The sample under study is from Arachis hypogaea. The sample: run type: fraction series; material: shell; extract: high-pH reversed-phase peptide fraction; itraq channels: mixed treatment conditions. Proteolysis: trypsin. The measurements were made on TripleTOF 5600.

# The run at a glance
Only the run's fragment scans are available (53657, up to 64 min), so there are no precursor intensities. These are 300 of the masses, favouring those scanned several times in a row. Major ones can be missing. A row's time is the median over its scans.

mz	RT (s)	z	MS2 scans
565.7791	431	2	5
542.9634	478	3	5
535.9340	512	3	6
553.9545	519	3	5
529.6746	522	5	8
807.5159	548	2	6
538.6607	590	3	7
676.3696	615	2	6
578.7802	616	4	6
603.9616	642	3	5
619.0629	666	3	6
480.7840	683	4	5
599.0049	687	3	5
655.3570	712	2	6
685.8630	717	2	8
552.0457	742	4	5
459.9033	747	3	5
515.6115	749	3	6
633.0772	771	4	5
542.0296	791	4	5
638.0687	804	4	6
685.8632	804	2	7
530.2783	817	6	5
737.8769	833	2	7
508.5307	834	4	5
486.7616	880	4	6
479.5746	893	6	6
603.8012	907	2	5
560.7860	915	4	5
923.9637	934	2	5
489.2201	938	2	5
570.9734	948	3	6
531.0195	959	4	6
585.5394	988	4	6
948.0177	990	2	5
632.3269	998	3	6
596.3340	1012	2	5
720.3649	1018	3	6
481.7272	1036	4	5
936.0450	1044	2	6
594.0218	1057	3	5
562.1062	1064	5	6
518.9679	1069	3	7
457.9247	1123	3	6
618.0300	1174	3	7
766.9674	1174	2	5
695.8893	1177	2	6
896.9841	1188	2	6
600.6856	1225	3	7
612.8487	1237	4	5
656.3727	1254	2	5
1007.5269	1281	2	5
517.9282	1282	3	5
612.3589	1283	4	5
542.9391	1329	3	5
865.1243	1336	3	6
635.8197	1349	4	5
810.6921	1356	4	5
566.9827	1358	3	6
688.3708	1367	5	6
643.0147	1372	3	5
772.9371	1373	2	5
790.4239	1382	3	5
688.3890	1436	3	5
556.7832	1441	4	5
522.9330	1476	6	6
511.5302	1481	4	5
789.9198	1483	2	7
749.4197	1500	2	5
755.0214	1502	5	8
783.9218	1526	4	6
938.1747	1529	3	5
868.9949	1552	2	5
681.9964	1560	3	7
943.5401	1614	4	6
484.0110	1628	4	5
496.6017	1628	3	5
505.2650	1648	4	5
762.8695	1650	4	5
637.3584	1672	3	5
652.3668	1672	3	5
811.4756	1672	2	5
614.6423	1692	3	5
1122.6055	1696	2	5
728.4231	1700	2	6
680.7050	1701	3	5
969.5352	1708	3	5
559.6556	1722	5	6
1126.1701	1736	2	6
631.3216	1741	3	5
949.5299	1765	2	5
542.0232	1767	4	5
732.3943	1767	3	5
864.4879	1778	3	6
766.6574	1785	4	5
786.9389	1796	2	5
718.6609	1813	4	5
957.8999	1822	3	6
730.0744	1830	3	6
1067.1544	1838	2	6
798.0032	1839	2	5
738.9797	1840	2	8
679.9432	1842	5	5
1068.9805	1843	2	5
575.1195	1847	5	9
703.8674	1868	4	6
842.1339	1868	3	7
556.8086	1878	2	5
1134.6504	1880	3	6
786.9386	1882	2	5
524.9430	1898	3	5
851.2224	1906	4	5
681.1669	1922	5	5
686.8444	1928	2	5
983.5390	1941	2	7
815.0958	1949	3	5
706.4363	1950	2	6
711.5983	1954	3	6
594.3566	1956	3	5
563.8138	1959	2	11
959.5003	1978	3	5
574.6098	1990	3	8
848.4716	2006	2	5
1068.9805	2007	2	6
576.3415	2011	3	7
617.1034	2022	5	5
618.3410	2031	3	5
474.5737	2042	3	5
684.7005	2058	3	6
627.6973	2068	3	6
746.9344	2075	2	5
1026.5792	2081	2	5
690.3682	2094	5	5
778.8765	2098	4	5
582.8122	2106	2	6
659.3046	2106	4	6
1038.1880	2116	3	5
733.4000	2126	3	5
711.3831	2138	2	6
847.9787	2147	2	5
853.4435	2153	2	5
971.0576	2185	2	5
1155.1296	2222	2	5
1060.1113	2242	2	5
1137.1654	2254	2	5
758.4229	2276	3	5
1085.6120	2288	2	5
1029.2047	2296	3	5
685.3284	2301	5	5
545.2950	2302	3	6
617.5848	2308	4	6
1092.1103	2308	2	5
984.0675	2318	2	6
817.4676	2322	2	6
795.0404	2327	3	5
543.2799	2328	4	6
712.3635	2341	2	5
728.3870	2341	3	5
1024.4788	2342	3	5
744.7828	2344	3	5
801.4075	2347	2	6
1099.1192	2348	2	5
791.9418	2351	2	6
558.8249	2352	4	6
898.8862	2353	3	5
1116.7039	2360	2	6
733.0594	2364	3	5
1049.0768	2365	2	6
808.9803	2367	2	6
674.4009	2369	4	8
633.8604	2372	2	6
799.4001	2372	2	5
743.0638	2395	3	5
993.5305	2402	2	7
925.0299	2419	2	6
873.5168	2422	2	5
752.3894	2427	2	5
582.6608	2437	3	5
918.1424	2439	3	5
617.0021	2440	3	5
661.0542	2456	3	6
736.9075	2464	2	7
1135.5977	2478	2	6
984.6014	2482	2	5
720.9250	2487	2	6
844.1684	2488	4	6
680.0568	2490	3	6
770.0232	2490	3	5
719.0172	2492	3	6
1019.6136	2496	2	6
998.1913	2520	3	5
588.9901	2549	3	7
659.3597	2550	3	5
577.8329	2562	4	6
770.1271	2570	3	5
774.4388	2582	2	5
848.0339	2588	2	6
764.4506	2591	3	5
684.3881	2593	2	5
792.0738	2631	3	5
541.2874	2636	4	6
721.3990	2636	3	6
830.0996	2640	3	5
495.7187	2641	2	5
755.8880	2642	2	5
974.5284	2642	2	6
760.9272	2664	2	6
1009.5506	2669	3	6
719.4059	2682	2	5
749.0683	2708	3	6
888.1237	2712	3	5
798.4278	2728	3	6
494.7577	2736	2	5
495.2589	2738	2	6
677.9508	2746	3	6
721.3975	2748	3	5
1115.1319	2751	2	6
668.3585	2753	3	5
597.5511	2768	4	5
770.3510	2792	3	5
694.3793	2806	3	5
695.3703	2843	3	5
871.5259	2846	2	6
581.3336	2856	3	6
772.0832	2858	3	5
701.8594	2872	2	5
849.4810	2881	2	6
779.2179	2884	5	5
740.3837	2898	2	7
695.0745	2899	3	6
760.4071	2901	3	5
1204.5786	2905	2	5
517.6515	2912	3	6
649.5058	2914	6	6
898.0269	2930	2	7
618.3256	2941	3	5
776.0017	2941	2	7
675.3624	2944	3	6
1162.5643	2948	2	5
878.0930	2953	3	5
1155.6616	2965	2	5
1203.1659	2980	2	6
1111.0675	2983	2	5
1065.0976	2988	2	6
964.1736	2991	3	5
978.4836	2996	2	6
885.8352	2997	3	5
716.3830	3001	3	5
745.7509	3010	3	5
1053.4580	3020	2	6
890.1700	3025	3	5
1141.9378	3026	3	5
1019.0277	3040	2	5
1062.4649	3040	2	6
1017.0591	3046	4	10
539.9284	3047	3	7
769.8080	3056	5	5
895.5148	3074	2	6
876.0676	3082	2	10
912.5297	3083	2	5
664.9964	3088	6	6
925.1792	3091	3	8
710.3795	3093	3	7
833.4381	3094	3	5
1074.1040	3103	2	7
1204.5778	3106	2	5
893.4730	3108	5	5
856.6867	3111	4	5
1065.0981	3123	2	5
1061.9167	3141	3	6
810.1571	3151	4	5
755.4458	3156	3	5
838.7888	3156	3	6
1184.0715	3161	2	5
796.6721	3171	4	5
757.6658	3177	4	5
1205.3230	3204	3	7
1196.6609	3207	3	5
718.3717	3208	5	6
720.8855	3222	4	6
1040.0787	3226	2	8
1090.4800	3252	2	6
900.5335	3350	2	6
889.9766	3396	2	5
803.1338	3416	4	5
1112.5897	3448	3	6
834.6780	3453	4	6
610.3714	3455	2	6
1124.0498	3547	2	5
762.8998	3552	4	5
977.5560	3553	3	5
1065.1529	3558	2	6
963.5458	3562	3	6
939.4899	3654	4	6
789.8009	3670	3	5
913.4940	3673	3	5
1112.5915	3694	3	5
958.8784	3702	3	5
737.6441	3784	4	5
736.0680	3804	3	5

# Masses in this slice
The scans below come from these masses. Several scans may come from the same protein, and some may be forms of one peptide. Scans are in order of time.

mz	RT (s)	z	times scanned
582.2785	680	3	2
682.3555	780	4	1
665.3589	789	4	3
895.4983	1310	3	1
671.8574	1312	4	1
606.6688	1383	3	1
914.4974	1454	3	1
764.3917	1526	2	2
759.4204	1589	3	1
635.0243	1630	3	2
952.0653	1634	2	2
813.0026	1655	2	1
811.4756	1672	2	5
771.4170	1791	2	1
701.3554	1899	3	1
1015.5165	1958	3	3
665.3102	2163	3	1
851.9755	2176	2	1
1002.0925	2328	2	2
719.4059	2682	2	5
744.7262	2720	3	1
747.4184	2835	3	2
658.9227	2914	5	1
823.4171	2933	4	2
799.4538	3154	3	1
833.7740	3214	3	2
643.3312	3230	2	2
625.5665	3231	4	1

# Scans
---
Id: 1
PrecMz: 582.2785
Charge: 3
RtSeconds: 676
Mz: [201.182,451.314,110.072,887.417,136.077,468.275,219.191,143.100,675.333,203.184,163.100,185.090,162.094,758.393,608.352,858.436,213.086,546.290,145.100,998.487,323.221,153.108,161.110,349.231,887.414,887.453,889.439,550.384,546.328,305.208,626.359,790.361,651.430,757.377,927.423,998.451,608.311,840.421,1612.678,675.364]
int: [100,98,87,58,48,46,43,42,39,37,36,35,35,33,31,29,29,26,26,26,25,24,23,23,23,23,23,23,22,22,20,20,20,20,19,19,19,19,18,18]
Matched peaks: 546.290 -> y6; 675.333 -> y7; 790.361 -> y8; 887.417 -> y9; 468.275 -> b1; 757.377 -> b4; 858.436 -> b5; 840.421 -> b5-H2O; 136.077 -> imm. Y; 305.208 -> cleaved tag
Best match: [iTRAQ8plex]-YGTMTPDEASAAAR (probable)
Source protein: WPP domain-containing protein (Ahy_Scaffold7g108285, A0A444WNW6)

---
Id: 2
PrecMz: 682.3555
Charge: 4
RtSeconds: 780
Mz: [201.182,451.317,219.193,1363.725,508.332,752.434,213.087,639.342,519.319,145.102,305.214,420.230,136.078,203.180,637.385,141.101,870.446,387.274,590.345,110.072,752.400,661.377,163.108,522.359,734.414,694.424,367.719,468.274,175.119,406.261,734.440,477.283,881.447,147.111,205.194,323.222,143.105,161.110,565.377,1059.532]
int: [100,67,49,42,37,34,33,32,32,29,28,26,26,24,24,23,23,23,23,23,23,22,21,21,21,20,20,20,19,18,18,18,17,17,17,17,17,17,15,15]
Matched peaks: 451.317 -> y1; 522.359 -> y2; 637.385 -> y3; 734.440 -> y4; 367.719 -> y4²⁺; 468.274 -> b1; 639.342 -> b4; 752.434 -> b5; 734.414 -> b5-H2O; 881.447 -> b15-H2O²⁺; 1363.725 -> p²⁺; 136.078 -> imm. Y; 305.214 -> cleaved tag
Best match: [iTRAQ8plex]-YGGGLVEGESRDPASAAAPDAK[iTRAQ8plex] (probable)
Source protein: C3H1-type domain-containing protein (Ahy_Scaffold1g107432, A0A444WVS8)

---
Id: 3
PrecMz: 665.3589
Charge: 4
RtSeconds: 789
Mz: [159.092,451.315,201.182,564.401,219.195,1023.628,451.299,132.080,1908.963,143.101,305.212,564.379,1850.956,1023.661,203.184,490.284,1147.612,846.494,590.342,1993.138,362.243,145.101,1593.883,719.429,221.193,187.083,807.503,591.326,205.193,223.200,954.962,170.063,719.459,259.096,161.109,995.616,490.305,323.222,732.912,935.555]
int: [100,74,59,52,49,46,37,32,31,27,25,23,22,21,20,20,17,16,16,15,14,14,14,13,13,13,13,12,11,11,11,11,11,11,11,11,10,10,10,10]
Matched peaks: 451.315 -> y1; 564.401 -> y2; 807.503 -> y4; 490.284 -> b2; 591.326 -> b3; 1023.628 -> b4; 732.912 -> b8²⁺; 1593.883 -> b9; 1908.963 -> b12; 159.092 -> imm. W; 305.212 -> cleaved tag
Best match: [iTRAQ8plex]-GQTK[iTRAQ8plex]PESQEEEGWLK[iTRAQ8plex] (confident)
Source protein: Glycosyltransferase (Ahy_B05g079613, A0A444ZAI1)

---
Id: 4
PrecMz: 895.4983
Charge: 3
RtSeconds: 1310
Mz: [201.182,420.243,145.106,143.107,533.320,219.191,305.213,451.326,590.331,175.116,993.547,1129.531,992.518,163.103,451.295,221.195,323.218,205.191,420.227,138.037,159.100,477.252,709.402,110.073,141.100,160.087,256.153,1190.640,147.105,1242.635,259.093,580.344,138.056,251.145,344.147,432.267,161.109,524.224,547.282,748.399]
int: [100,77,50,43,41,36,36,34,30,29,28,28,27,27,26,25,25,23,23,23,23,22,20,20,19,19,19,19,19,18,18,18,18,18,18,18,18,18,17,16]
Matched peaks: 451.326 -> y1; 709.402 -> y3; 992.518 -> y5; 420.243 -> b1; 533.320 -> b2; 1129.531 -> b8-H2O; 1242.635 -> b9-H2O; 305.213 -> cleaved tag
Best match: [iTRAQ8plex]-DLGPDEESLK[iTRAQ8plex]PWEEK[iTRAQ8plex] (probable)
Source protein: Methyltransferase type 11 domain-containing protein (Ahy_A05g024906, A0A445D7T3)

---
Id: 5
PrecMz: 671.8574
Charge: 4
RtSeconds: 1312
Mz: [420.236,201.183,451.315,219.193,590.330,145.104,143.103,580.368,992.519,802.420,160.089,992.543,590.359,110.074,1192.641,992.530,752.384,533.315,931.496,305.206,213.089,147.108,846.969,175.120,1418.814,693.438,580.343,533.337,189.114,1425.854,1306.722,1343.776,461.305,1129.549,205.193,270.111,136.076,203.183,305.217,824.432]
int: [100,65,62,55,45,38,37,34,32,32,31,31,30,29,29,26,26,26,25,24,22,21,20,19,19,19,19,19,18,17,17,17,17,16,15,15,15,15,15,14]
Same neutral mass as scan 4, at another charge and at about the same time. The peaks in common include that scan's b1, b2, y1 and y5.
Matched peaks: 451.315 -> y1; 992.530 -> y5; 420.236 -> b1; 533.315 -> b2; 802.420 -> b5; 846.969 -> b10²⁺
Best match: [iTRAQ8plex]-DLGPDEESLK[iTRAQ8plex]PWEEK[iTRAQ8plex] (probable)
Source protein: Methyltransferase type 11 domain-containing protein (Ahy_A05g024906, A0A445D7T3)

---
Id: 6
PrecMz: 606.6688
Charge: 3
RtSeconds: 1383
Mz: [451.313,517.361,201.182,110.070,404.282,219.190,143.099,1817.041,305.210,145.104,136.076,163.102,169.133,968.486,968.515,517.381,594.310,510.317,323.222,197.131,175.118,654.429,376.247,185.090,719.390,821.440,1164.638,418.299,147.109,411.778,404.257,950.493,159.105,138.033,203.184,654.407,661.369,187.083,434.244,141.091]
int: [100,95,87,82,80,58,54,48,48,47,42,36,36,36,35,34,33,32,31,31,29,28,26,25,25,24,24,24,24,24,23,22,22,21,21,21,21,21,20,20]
Matched peaks: 175.118 -> y1; 594.310 -> y5; 821.440 -> y7; 968.486 -> y8; 1164.638 -> y10; 404.282 -> b1; 517.361 -> b2; 654.429 -> b3; 376.247 -> b4²⁺; 110.070 -> imm. H; 136.076 -> imm. Y
Best match: [iTRAQ8plex]-VLHPVFQVYGQAR (confident)
Source protein: 4-hydroxy-4-methyl-2-oxoglutarate aldolase (Ahy_A10g050953, A0A445BAZ4)

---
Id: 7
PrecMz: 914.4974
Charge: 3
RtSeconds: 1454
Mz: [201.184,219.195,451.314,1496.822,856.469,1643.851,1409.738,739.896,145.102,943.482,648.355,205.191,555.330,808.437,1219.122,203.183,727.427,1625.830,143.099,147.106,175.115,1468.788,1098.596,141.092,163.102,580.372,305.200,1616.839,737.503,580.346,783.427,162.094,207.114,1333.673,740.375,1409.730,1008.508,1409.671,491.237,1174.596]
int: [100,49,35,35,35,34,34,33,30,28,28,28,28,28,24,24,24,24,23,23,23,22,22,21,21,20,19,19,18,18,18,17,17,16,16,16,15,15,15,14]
Matched peaks: 451.314 -> y1; 580.372 -> y2; 727.427 -> y3; 856.469 -> y4; 1098.596 -> y6; 737.503 -> b1; 555.330 -> b4²⁺; 648.355 -> b6²⁺; 1409.738 -> b8; 1643.851 -> b10; 943.482 -> b12²⁺; 739.896 -> b9-H2O²⁺; 740.375 -> b9-NH3²⁺; 1625.830 -> b10-H2O
Best match: [iTRAQ8plex]-K[iTRAQ8plex]NEEEGGGSFLEEFEK[iTRAQ8plex] (confident)
Source protein: Glycosyltransferase (Ahy_B05g079613, A0A444ZAI1)

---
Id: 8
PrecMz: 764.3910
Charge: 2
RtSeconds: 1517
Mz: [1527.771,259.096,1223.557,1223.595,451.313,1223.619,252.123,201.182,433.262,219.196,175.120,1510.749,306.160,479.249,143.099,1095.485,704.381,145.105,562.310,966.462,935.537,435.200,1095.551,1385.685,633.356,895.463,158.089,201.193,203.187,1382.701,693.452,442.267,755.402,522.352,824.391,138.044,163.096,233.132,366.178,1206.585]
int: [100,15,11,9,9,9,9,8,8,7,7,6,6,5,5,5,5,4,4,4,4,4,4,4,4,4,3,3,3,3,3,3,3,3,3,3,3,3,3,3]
Matched peaks: 175.120 -> y1; 306.160 -> y2; 435.200 -> y3; 824.391 -> y6; 966.462 -> y8; 433.262 -> b1; 562.310 -> b2; 633.356 -> b3; 704.381 -> b4; 158.089 -> y1-NH3; 1527.771 -> p
Best match: [iTRAQ8plex]-QEAALFEEMR (probable)
Source protein: Signal recognition particle 54 kDa protein (Ahy_B05g074560, A0A444YZJ2)

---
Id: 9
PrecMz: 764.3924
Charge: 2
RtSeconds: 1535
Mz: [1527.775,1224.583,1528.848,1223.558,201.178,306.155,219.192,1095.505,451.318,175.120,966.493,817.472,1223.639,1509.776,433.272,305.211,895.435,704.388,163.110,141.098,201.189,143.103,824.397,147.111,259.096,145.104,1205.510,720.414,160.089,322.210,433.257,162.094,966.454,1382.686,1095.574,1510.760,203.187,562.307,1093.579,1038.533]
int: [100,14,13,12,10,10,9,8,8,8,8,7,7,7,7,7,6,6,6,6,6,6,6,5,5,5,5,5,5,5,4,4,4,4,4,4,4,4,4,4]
Same precursor as scan 8 and at about the same time. The peaks in common include that scan's b1, b2, b4, y1, y2, y6 and y8.
Matched peaks: 175.120 -> y1; 306.155 -> y2; 824.397 -> y6; 895.435 -> y7; 966.454 -> y8; 1095.505 -> y9; 433.272 -> b1; 562.307 -> b2; 704.388 -> b4; 817.472 -> b5; 1093.579 -> b7; 1527.775 -> p; 305.211 -> cleaved tag
Best match: [iTRAQ8plex]-QEAALFEEMR (confident)
Source protein: Signal recognition particle 54 kDa protein (Ahy_B05g074560, A0A444YZJ2)

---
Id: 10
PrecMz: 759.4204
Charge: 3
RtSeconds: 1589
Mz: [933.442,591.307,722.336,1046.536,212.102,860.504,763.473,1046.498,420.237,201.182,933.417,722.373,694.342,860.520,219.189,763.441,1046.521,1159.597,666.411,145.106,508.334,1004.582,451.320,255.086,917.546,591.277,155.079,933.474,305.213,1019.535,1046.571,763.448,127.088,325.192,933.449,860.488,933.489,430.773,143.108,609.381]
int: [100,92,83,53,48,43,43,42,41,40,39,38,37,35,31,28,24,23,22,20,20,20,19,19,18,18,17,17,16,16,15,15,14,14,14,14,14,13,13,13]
Matched peaks: 451.320 -> y1; 508.334 -> y2; 609.381 -> y3; 666.411 -> y4; 763.473 -> y5; 860.520 -> y6; 917.546 -> y7; 1004.582 -> y8; 420.237 -> b1; 591.307 -> b3; 722.336 -> b4; 933.442 -> b6; 1046.521 -> b7; 1159.597 -> b8; 325.192 -> y4-NH3²⁺; 212.102 -> internal PN; 305.213 -> cleaved tag
Best match: [iTRAQ8plex]-DGNMPNLILSGPPGTGK[iTRAQ8plex] (confident)
Source protein: AAA+ ATPase domain-containing protein (Ahy_A01g002334, A0A445EQV1)

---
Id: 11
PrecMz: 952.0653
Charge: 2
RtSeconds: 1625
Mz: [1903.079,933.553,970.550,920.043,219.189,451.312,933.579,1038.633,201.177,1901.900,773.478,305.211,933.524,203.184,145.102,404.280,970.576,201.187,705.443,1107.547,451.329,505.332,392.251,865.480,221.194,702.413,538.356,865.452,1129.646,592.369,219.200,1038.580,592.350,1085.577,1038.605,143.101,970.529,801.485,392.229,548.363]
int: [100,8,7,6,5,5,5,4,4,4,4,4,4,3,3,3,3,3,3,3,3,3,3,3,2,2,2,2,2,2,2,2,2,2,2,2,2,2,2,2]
Matched peaks: 451.312 -> y1; 538.356 -> y2; 970.550 -> y6; 1085.577 -> y7; 392.251 -> b1; 505.332 -> b2; 592.369 -> b3; 705.443 -> b4; 933.553 -> b6; 305.211 -> cleaved tag
Best match: [iTRAQ8plex]-SLSLLDPTYASK[iTRAQ8plex] (confident)
Source protein: dolichyl-diphosphooligosaccharide--protein glycotransferase (Ahy_B04g069046, A0A444ZBI0)

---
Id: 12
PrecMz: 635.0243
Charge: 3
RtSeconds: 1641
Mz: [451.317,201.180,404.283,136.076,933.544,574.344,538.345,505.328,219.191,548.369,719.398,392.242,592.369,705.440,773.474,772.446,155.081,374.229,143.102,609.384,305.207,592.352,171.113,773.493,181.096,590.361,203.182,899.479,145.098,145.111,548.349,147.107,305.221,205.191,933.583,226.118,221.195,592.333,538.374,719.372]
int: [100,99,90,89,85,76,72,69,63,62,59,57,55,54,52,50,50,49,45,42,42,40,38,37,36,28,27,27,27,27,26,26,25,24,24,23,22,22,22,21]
Same neutral mass as scan 11, in a different charge state and at about the same time. Shared peaks include scan 11's b1, b2, b4, b6, y1 and y2.
Matched peaks: 451.317 -> y1; 538.345 -> y2; 609.384 -> y3; 772.446 -> y4; 392.242 -> b1; 505.328 -> b2; 592.352 -> b3; 705.440 -> b4; 933.544 -> b6; 574.344 -> b3-H2O; 136.076 -> imm. Y
Best match: [iTRAQ8plex]-SLSLLDPTYASK[iTRAQ8plex] (confident)
Source protein: dolichyl-diphosphooligosaccharide--protein glycotransferase (Ahy_B04g069046, A0A444ZBI0)

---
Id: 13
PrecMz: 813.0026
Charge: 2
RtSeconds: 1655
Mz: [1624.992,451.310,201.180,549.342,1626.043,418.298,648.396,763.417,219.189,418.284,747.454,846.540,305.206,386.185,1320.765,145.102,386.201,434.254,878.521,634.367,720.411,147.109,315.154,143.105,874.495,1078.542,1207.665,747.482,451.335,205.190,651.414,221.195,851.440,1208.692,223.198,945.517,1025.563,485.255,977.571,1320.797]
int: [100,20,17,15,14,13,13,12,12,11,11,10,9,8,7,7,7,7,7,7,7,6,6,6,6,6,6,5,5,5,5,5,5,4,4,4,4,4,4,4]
Matched peaks: 451.310 -> y1; 878.521 -> y5; 418.298 -> b1; 549.342 -> b2; 648.396 -> b3; 747.482 -> b4; 846.540 -> b5; 634.367 -> y3-NH3; 1624.992 -> p
Best match: [iTRAQ8plex]-LMVVVQAEK[iTRAQ8plex] (confident)
Source protein: AAA+ ATPase domain-containing protein (Ahy_A01g002334, A0A445EQV1)

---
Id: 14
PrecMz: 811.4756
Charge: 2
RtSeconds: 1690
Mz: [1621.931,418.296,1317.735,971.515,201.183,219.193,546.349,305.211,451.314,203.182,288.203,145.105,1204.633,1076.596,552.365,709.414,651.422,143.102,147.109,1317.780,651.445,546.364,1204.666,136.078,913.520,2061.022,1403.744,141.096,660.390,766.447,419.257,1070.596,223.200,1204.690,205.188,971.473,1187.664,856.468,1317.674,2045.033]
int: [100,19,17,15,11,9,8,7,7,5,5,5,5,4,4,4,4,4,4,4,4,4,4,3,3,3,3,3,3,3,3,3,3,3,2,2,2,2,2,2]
Matched peaks: 451.314 -> y1; 552.365 -> y2; 651.445 -> y3; 766.447 -> y4; 913.520 -> y5; 1076.596 -> y6; 1204.666 -> y7; 418.296 -> b1; 546.349 -> b2; 709.414 -> b3; 971.515 -> b5; 1070.596 -> b6; 1621.931 -> p; 136.078 -> imm. Y; 305.211 -> cleaved tag
Best match: [iTRAQ8plex]-LQYFDVTK[iTRAQ8plex] (confident)
Source protein: Phospholipase D (plda2, Q2HWT8)

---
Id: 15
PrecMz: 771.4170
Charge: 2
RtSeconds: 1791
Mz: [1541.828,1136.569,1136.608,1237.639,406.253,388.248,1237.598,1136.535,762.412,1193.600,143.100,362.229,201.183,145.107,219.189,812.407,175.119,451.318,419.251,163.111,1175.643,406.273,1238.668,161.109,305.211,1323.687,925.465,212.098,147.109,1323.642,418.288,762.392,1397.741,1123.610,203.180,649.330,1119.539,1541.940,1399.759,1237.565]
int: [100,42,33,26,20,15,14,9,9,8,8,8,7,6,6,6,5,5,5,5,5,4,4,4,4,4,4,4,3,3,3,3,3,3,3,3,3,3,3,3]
Matched peaks: 175.119 -> y1; 419.251 -> y3; 649.330 -> y5; 812.407 -> y6; 925.465 -> y7; 1136.569 -> y9; 406.253 -> b1; 1123.610 -> b7; 1119.539 -> y9-NH3; 762.412 -> p-H2O²⁺; 1541.828 -> p; 305.211 -> cleaved tag
Best match: [iTRAQ8plex]-TPNLYTELMR (confident)
Source protein: Glycosyltransferase (Ahy_B05g079613, A0A444ZAI1)

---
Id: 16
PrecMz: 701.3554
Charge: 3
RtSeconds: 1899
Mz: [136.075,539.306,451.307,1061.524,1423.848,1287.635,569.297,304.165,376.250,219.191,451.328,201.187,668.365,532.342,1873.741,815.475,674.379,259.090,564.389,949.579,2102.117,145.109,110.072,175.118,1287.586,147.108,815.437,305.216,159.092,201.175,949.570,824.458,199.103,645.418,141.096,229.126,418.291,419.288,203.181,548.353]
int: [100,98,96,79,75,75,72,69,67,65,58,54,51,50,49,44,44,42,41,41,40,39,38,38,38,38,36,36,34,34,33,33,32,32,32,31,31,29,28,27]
Matched peaks: 175.118 -> y1; 569.297 -> y4; 668.365 -> y5; 1061.524 -> y8; 1287.635 -> y10; 376.250 -> b1; 539.306 -> b2; 815.475 -> b4; 229.126 -> y2-NH3; 674.379 -> a3; 110.072 -> imm. H; 136.075 -> imm. Y; 159.092 -> imm. W; 305.216 -> cleaved tag
Best match: [iTRAQ8plex]-AYYLPETEYVHWAR (confident)
Source protein: Syndetin C-terminal domain-containing protein (Ahy_A03g016981, A0A445E4Z3)

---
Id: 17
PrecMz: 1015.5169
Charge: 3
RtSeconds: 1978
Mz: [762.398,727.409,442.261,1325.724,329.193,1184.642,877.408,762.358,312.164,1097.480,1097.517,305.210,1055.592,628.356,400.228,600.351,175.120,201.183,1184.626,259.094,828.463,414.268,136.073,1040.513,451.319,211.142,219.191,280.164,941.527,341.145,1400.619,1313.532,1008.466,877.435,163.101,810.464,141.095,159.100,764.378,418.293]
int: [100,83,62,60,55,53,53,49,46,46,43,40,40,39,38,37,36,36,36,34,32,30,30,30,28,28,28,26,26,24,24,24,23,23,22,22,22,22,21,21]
Matched peaks: 175.120 -> y1; 329.193 -> y3; 400.228 -> y4; 762.398 -> y8; 877.408 -> y9; 1097.517 -> y11; 628.356 -> b2; 727.409 -> b3; 828.463 -> b4; 1055.592 -> b6; 1184.642 -> b7; 312.164 -> y3-NH3; 810.464 -> b4-H2O; 600.351 -> a2; 211.142 -> internal PL; 341.145 -> internal NEP; 136.073 -> imm. Y; 305.210 -> cleaved tag
Best match: [iTRAQ8plex]-HWVTLNEPLSYSTNGYN[Deamidated]GGTFAPGR via the M+1 peak (probable)
Source protein: Beta-glucosidase (Ahy_B08g091286, A0A444Y206)

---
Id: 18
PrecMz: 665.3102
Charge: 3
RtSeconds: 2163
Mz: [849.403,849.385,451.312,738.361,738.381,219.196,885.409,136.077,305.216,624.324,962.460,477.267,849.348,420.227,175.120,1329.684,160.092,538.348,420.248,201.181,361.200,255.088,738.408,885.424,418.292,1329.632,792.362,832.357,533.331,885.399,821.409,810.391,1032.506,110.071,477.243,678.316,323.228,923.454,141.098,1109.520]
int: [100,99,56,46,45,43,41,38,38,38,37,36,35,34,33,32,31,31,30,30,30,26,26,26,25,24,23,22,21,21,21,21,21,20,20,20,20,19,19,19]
Matched peaks: 175.120 -> y1; 361.200 -> y2; 678.316 -> y5; 792.362 -> y6; 849.385 -> y7; 962.460 -> y8; 1109.520 -> y9; 477.267 -> b2; 624.324 -> b3; 738.381 -> b4; 885.409 -> b5; 832.357 -> y7-NH3; 821.409 -> b5-CH4SO
Best match: [iTRAQ8plex]-N[Deamidated]GFNM[Oxidation]FLGNSTEWR (confident)
Source protein: Delta-1-pyrroline-5-carboxylate synthase (Ahy_B04g072623, A0A444ZNE3)

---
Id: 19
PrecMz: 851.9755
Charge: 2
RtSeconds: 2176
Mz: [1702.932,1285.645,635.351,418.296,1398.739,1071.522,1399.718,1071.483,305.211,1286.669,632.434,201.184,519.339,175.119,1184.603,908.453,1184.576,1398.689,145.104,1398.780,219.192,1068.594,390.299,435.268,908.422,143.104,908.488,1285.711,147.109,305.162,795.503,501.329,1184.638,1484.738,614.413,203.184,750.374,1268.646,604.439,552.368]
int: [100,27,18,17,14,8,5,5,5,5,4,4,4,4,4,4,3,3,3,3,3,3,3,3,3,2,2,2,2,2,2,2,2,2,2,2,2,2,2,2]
Matched peaks: 175.119 -> y1; 435.268 -> y3; 635.351 -> y5; 750.374 -> y6; 908.453 -> y8; 1071.522 -> y9; 1184.603 -> y10; 1285.645 -> y11; 418.296 -> b1; 519.339 -> b2; 632.434 -> b3; 795.503 -> b4; 1068.594 -> b7; 1268.646 -> b9; 305.162 -> y2-NH3; 501.329 -> b2-H2O; 614.413 -> b3-H2O; 390.299 -> a1; 604.439 -> a3; 1702.932 -> p; 305.211 -> cleaved tag
Best match: [iTRAQ8plex]-ITLYGTDAEIFR (confident)
Source protein: DNA repair RAD52-like protein (Ahy_B03g067332, A0A445A6K5)

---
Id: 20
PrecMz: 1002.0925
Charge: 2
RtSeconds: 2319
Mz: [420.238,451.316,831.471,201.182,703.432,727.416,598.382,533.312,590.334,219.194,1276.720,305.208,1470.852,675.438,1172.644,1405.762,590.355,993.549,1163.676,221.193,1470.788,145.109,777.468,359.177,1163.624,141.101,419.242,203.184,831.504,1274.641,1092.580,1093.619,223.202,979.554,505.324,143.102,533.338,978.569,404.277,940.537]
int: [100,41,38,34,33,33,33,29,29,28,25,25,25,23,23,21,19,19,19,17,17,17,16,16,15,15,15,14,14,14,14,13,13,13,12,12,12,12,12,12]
Matched peaks: 451.316 -> y1; 598.382 -> y2; 727.416 -> y3; 1172.644 -> y7; 1470.852 -> y10; 420.238 -> b1; 590.355 -> b3; 703.432 -> b4; 831.504 -> b5; 978.569 -> b6; 1092.580 -> b7; 1163.624 -> b8; 1276.720 -> b9; 1405.762 -> b10; 505.324 -> a2; 993.549 -> p-NH3²⁺
Best match: [iTRAQ8plex]-DIGLQFNAIEFK[iTRAQ8plex] (confident)
Source protein: TF-B3 domain-containing protein (Ahy_A03g016605, A0A445E3T7)

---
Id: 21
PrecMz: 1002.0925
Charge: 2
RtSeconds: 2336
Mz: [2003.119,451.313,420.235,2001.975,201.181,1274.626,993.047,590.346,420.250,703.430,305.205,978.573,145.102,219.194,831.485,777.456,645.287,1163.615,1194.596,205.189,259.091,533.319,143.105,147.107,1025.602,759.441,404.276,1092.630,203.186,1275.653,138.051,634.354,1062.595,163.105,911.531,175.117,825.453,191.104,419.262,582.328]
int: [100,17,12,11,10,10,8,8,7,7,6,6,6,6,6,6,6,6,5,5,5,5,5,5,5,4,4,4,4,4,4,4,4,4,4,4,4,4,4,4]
The same precursor as scan 20 and at about the same time. Recurring here: scan 20's b1, b3, b4, b5, b6, b8 and y1.
Matched peaks: 451.313 -> y1; 1025.602 -> y6; 420.235 -> b1; 533.319 -> b2; 590.346 -> b3; 703.430 -> b4; 831.485 -> b5; 978.573 -> b6; 1163.615 -> b8
Best match: [iTRAQ8plex]-DIGLQFNAIEFK[iTRAQ8plex] (confident)
Source protein: TF-B3 domain-containing protein (Ahy_A03g016605, A0A445E3T7)

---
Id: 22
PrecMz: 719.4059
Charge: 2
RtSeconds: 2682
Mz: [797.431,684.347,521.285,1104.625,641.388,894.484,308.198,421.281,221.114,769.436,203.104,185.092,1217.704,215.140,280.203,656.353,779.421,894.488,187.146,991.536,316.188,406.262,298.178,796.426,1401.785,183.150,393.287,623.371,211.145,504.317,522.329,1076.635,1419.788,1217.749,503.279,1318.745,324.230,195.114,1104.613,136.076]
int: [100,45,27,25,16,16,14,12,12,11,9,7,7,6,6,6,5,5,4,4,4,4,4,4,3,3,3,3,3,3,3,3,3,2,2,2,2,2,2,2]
Matched peaks: 221.114 -> y2; 641.388 -> y6; 406.262 -> b1; 521.285 -> b2; 684.347 -> b3; 797.431 -> b4; 894.488 -> b5; 991.536 -> b6; 1104.625 -> b7; 1217.704 -> b8; 1318.745 -> b9; 203.104 -> y2-H2O; 316.188 -> y3-H2O; 623.371 -> y6-H2O; 503.279 -> b2-H2O; 779.421 -> b4-H2O; 656.353 -> a3; 769.436 -> a4; 183.150 -> internal LP-CO; 195.114 -> internal PP; 211.145 -> internal LP; 215.140 -> internal LT; 308.198 -> internal LPP; 324.230 -> internal PIL; 421.281 -> internal LPPI; 522.329 -> internal PPILT; 136.076 -> imm. Y
Best match: [iTRAQ8plex]-TDYLPPILTT (confident)
Source protein: Phospholipase D (plda2, Q2HWT8)

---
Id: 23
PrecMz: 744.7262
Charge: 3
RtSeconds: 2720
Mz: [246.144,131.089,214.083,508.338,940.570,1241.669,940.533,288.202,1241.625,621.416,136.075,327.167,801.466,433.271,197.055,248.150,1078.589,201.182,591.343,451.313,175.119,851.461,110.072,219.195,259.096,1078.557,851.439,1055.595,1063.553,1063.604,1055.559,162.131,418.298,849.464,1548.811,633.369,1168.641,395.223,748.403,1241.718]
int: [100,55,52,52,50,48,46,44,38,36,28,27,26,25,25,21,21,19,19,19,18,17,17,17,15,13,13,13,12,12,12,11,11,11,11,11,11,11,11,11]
Matched peaks: 451.313 -> y1; 508.338 -> y2; 621.416 -> y3; 433.271 -> b1; 591.343 -> b3; 801.466 -> b5; 1063.553 -> b7
Best match: [iTRAQ8plex]-QASPIFDSFENALGK[iTRAQ8plex] (confident)
Source protein: glutathione transferase (Ahy_A02g008021, A0A445EDT6)

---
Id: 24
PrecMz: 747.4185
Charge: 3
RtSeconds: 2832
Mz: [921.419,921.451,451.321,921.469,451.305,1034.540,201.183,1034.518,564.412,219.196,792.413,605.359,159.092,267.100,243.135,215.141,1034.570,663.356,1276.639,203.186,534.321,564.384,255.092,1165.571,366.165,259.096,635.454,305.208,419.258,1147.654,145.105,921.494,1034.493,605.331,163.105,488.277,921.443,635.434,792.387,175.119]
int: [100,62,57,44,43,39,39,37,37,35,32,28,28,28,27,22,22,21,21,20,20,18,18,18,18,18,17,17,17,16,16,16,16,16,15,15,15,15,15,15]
Matched peaks: 451.321 -> y1; 564.412 -> y2; 635.434 -> y3; 534.321 -> b3; 663.356 -> b4; 792.413 -> b5; 921.443 -> b6; 1034.540 -> b7; 1276.639 -> b9
Best match: [iTRAQ8plex]-GATEEEILELESALK[iTRAQ8plex] (confident)
Source protein: ApaG domain-containing protein (Ahy_B03g068219, A0A445A909)

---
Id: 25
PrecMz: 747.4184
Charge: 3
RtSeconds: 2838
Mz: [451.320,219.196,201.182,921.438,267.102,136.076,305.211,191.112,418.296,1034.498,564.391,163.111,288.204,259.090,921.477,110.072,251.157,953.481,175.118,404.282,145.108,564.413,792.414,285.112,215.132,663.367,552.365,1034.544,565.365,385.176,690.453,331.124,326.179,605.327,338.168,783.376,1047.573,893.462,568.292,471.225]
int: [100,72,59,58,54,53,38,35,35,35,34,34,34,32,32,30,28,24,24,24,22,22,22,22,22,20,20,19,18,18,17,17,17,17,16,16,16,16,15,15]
The same precursor as scan 24 and at about the same time. Shared peaks include scan 24's b4, b5, b6, b7, y1 and y2.
Matched peaks: 451.320 -> y1; 564.413 -> y2; 663.367 -> b4; 792.414 -> b5; 921.438 -> b6; 1034.544 -> b7; 893.462 -> a6
Best match: [iTRAQ8plex]-GATEEEILELESALK[iTRAQ8plex] (probable)
Source protein: ApaG domain-containing protein (Ahy_B03g068219, A0A445A909)

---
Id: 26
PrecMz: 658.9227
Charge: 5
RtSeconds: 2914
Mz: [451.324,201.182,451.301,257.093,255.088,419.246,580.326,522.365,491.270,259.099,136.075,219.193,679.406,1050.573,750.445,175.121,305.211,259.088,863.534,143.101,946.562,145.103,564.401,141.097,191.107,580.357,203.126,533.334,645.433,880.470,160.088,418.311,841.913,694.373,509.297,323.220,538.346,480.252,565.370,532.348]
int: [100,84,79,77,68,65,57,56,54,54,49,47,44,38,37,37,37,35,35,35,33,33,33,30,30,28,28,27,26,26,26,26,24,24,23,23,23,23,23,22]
Matched peaks: 451.324 -> y1; 522.365 -> y2; 509.297 -> b2; 679.406 -> b4; 750.445 -> b5; 863.534 -> b6; 305.211 -> cleaved tag
Best match: [iTRAQ8plex]-GFAVAIMMDTEGSEIHMGDLGGASSAK[iTRAQ8plex] (possible)
Source protein: Pyruvate kinase (Ahy_A09g043544, A0A445BII9), if the peptide is right

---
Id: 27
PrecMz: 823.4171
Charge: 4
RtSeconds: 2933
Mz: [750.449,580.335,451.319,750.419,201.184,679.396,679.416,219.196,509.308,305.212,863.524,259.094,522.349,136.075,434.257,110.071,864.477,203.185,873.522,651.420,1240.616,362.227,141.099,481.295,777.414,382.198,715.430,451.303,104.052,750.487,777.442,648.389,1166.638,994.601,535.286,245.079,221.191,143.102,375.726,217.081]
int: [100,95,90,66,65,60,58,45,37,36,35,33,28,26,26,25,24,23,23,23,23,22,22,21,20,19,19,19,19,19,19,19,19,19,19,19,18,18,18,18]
Matched peaks: 451.319 -> y1; 522.349 -> y2; 994.601 -> y8; 1166.638 -> y10; 362.227 -> b1; 509.308 -> b2; 580.335 -> b3; 679.416 -> b4; 750.449 -> b5; 863.524 -> b6; 1240.616 -> b9; 679.396 -> y4-NH3; 750.419 -> y5-NH3; 375.726 -> y5-NH3²⁺; 864.477 -> y7-NH3; 217.081 -> internal DT; 104.052 -> imm. M; 110.071 -> imm. H; 305.212 -> cleaved tag
Best match: [iTRAQ8plex]-GFAVAIMMDTEGSEIHMGDLGGASSAK[iTRAQ8plex] (probable)
Source protein: Pyruvate kinase (Ahy_A09g043544, A0A445BII9)

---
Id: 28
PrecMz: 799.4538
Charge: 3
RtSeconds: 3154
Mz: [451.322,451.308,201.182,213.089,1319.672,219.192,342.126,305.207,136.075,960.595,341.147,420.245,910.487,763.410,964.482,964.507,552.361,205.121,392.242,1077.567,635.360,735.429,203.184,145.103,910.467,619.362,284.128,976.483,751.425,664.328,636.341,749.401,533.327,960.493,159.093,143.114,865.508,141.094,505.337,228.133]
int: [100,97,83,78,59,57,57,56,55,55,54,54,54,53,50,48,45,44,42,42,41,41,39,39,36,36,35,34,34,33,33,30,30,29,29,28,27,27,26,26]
Matched peaks: 451.322 -> y1; 552.361 -> y2; 420.245 -> b1; 533.327 -> b2; 749.401 -> b4; 964.482 -> b7; 1077.567 -> b8; 1319.672 -> b10; 392.242 -> a1; 505.337 -> a2; 228.133 -> internal GGL
Best match: [iTRAQ8plex]-DLSETGGLNQLVAELTK[iTRAQ8plex] (confident)
Source protein: Delta-1-pyrroline-5-carboxylate synthase (Ahy_B04g072623, A0A444ZNE3)

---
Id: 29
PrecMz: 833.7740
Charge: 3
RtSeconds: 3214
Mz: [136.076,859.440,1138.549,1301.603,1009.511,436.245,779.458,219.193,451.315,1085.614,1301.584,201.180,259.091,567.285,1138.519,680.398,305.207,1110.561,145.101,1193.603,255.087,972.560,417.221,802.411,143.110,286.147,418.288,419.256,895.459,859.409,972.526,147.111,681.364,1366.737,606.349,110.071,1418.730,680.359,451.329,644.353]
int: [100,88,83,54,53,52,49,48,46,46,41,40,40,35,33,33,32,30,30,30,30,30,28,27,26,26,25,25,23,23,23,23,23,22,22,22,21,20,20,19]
Matched peaks: 417.221 -> y3; 644.353 -> y5; 802.411 -> y7; 859.440 -> y8; 972.526 -> y9; 1085.614 -> y10; 436.245 -> b1; 567.285 -> b2; 779.458 -> b4; 1009.511 -> b6; 1138.549 -> b7; 1301.603 -> b8; 286.147 -> y2-NH3; 136.076 -> imm. Y
Best match: [iTRAQ8plex]-MMIVDDEYIIIGSANINQR (confident)
Source protein: Phospholipase D (plda2, Q2HWT8)

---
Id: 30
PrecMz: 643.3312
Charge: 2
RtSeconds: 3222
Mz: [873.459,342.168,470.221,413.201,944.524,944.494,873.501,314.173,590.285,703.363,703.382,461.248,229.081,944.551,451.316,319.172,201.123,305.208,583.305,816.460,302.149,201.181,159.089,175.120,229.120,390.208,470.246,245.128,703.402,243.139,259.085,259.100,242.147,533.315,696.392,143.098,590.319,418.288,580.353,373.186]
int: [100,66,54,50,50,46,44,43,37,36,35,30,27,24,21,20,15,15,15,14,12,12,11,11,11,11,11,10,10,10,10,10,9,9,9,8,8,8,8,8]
Matched peaks: 175.120 -> y1; 319.172 -> y3; 390.208 -> y4; 461.248 -> y5; 590.285 -> y6; 703.382 -> y7; 816.460 -> y8; 944.524 -> y10; 229.081 -> b2; 342.168 -> b3; 413.201 -> b4; 470.221 -> b5; 583.305 -> b6; 696.392 -> b7; 245.128 -> y2-NH3; 302.149 -> y3-NH3; 373.186 -> y4-NH3; 314.173 -> a3
Best match: [Acetyl]-ADIAGLLEAAGSR (confident)
Source protein: non-specific serine/threonine protein kinase (Ahy_A08g040292, A0A445BYT9)

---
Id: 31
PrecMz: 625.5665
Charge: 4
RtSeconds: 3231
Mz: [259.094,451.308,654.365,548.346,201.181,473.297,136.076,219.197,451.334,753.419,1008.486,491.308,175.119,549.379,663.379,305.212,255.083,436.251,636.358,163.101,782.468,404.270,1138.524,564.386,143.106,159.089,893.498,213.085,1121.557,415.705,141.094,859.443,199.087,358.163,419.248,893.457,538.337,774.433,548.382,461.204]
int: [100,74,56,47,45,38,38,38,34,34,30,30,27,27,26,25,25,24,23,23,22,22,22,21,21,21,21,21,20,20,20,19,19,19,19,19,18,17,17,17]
The same neutral mass as scan 29, in a different charge state and at about the same time. The peaks in common include that scan's b1, b7 and y8.
Matched peaks: 175.119 -> y1; 859.443 -> y8; 436.251 -> b1; 1138.524 -> b7; 136.076 -> imm. Y; 305.212 -> cleaved tag
Best match: [iTRAQ8plex]-MMIVDDEYIIIGSANINQR (possible)
Source protein: Phospholipase D (plda2, Q2HWT8), if the peptide is right

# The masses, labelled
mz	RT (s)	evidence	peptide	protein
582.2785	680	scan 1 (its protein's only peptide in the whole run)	[iTRAQ8plex]-YGTMTPDEASAAAR	WPP domain-containing protein (A0A444WNW6) (rests on one peptide)
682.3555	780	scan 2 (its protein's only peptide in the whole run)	[iTRAQ8plex]-YGGGLVEGESRDPASAAAPDAK[iTRAQ8plex]	C3H1-type domain-containing protein (A0A444WVS8) (rests on one peptide)
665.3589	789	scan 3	[iTRAQ8plex]-GQTK[iTRAQ8plex]PESQEEEGWLK[iTRAQ8plex]	Glycosyltransferase (A0A444ZAI1)
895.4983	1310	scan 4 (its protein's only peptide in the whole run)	[iTRAQ8plex]-DLGPDEESLK[iTRAQ8plex]PWEEK[iTRAQ8plex]	Methyltransferase type 11 domain-containing protein (A0A445D7T3) (rests on one peptide)
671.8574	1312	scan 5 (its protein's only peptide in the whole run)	[iTRAQ8plex]-DLGPDEESLK[iTRAQ8plex]PWEEK[iTRAQ8plex]	Methyltransferase type 11 domain-containing protein (A0A445D7T3) (rests on one peptide)
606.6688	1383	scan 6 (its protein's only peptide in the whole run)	[iTRAQ8plex]-VLHPVFQVYGQAR	4-hydroxy-4-methyl-2-oxoglutarate aldolase (A0A445BAZ4) (rests on one peptide)
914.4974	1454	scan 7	[iTRAQ8plex]-K[iTRAQ8plex]NEEEGGGSFLEEFEK[iTRAQ8plex]	Glycosyltransferase (A0A444ZAI1)
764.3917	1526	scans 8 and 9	[iTRAQ8plex]-QEAALFEEMR	Signal recognition particle 54 kDa protein (A0A444YZJ2)
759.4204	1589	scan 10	[iTRAQ8plex]-DGNMPNLILSGPPGTGK[iTRAQ8plex]	AAA+ ATPase domain-containing protein (A0A445EQV1)
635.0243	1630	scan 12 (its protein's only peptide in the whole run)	[iTRAQ8plex]-SLSLLDPTYASK[iTRAQ8plex]	dolichyl-diphosphooligosaccharide--protein glycotransferase (A0A444ZBI0) (rests on one peptide)
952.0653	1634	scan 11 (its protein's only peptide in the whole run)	[iTRAQ8plex]-SLSLLDPTYASK[iTRAQ8plex]	dolichyl-diphosphooligosaccharide--protein glycotransferase (A0A444ZBI0) (rests on one peptide)
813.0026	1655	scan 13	[iTRAQ8plex]-LMVVVQAEK[iTRAQ8plex]	AAA+ ATPase domain-containing protein (A0A445EQV1)
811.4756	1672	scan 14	[iTRAQ8plex]-LQYFDVTK[iTRAQ8plex]	plda2
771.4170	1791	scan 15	[iTRAQ8plex]-TPNLYTELMR	Glycosyltransferase (A0A444ZAI1)
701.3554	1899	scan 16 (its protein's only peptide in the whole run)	[iTRAQ8plex]-AYYLPETEYVHWAR	Syndetin C-terminal domain-containing protein (A0A445E4Z3) (rests on one peptide)
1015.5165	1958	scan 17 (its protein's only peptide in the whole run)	[iTRAQ8plex]-HWVTLNEPLSYSTNGYN[Deamidated]GGTFAPGR via the M+1 peak	Beta-glucosidase (A0A444Y206) (rests on one peptide)
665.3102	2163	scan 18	[iTRAQ8plex]-N[Deamidated]GFNM[Oxidation]FLGNSTEWR	Delta-1-pyrroline-5-carboxylate synthase (A0A444ZNE3)
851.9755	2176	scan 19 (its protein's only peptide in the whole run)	[iTRAQ8plex]-ITLYGTDAEIFR	DNA repair RAD52-like protein (A0A445A6K5) (rests on one peptide)
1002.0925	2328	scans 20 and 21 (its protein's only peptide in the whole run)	[iTRAQ8plex]-DIGLQFNAIEFK[iTRAQ8plex]	TF-B3 domain-containing protein (A0A445E3T7) (rests on one peptide)
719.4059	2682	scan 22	[iTRAQ8plex]-TDYLPPILTT	plda2
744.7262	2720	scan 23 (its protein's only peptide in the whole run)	[iTRAQ8plex]-QASPIFDSFENALGK[iTRAQ8plex]	glutathione transferase (A0A445EDT6) (rests on one peptide)
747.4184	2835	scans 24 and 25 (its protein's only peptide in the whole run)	[iTRAQ8plex]-GATEEEILELESALK[iTRAQ8plex]	ApaG domain-containing protein (A0A445A909) (rests on one peptide)
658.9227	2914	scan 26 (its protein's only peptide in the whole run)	[iTRAQ8plex]-GFAVAIMMDTEGSEIHMGDLGGASSAK[iTRAQ8plex] (uncertain)	Pyruvate kinase (A0A445BII9), if the peptide is right (rests on one peptide)
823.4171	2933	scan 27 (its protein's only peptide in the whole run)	[iTRAQ8plex]-GFAVAIMMDTEGSEIHMGDLGGASSAK[iTRAQ8plex]	Pyruvate kinase (A0A445BII9) (rests on one peptide)
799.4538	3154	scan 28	[iTRAQ8plex]-DLSETGGLNQLVAELTK[iTRAQ8plex]	Delta-1-pyrroline-5-carboxylate synthase (A0A444ZNE3)
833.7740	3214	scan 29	[iTRAQ8plex]-MMIVDDEYIIIGSANINQR	plda2
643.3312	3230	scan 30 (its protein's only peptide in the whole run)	[Acetyl]-ADIAGLLEAAGSR	non-specific serine/threonine protein kinase (A0A445BYT9) (rests on one peptide)
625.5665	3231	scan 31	[iTRAQ8plex]-MMIVDDEYIIIGSANINQR (uncertain)	plda2, if the peptide is right

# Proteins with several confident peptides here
- Scans 3, 7 and 15: 3 peptides of Glycosyltransferase (Ahy_B05g079613, A0A444ZAI1). These scans cover residues 195-204, 261-275 and 321-336 of its 494 residues.
- Scans 10 and 13: 2 peptides of AAA+ ATPase domain-containing protein (Ahy_A01g002334, A0A445EQV1). These scans cover residues 43-59 and 179-187 of its 363 residues.
- Scans 14, 22 and 29: 3 peptides of Phospholipase D (plda2, Q2HWT8). These scans cover residues 144-151, 661-679 and 798-807 of its 807 residues. Scan 31 may belong here too.
- Scans 18 and 28: 2 peptides of Delta-1-pyrroline-5-carboxylate synthase (Ahy_B04g072623, A0A444ZNE3). These scans cover residues 7-20 and 592-608 of its 755 residues.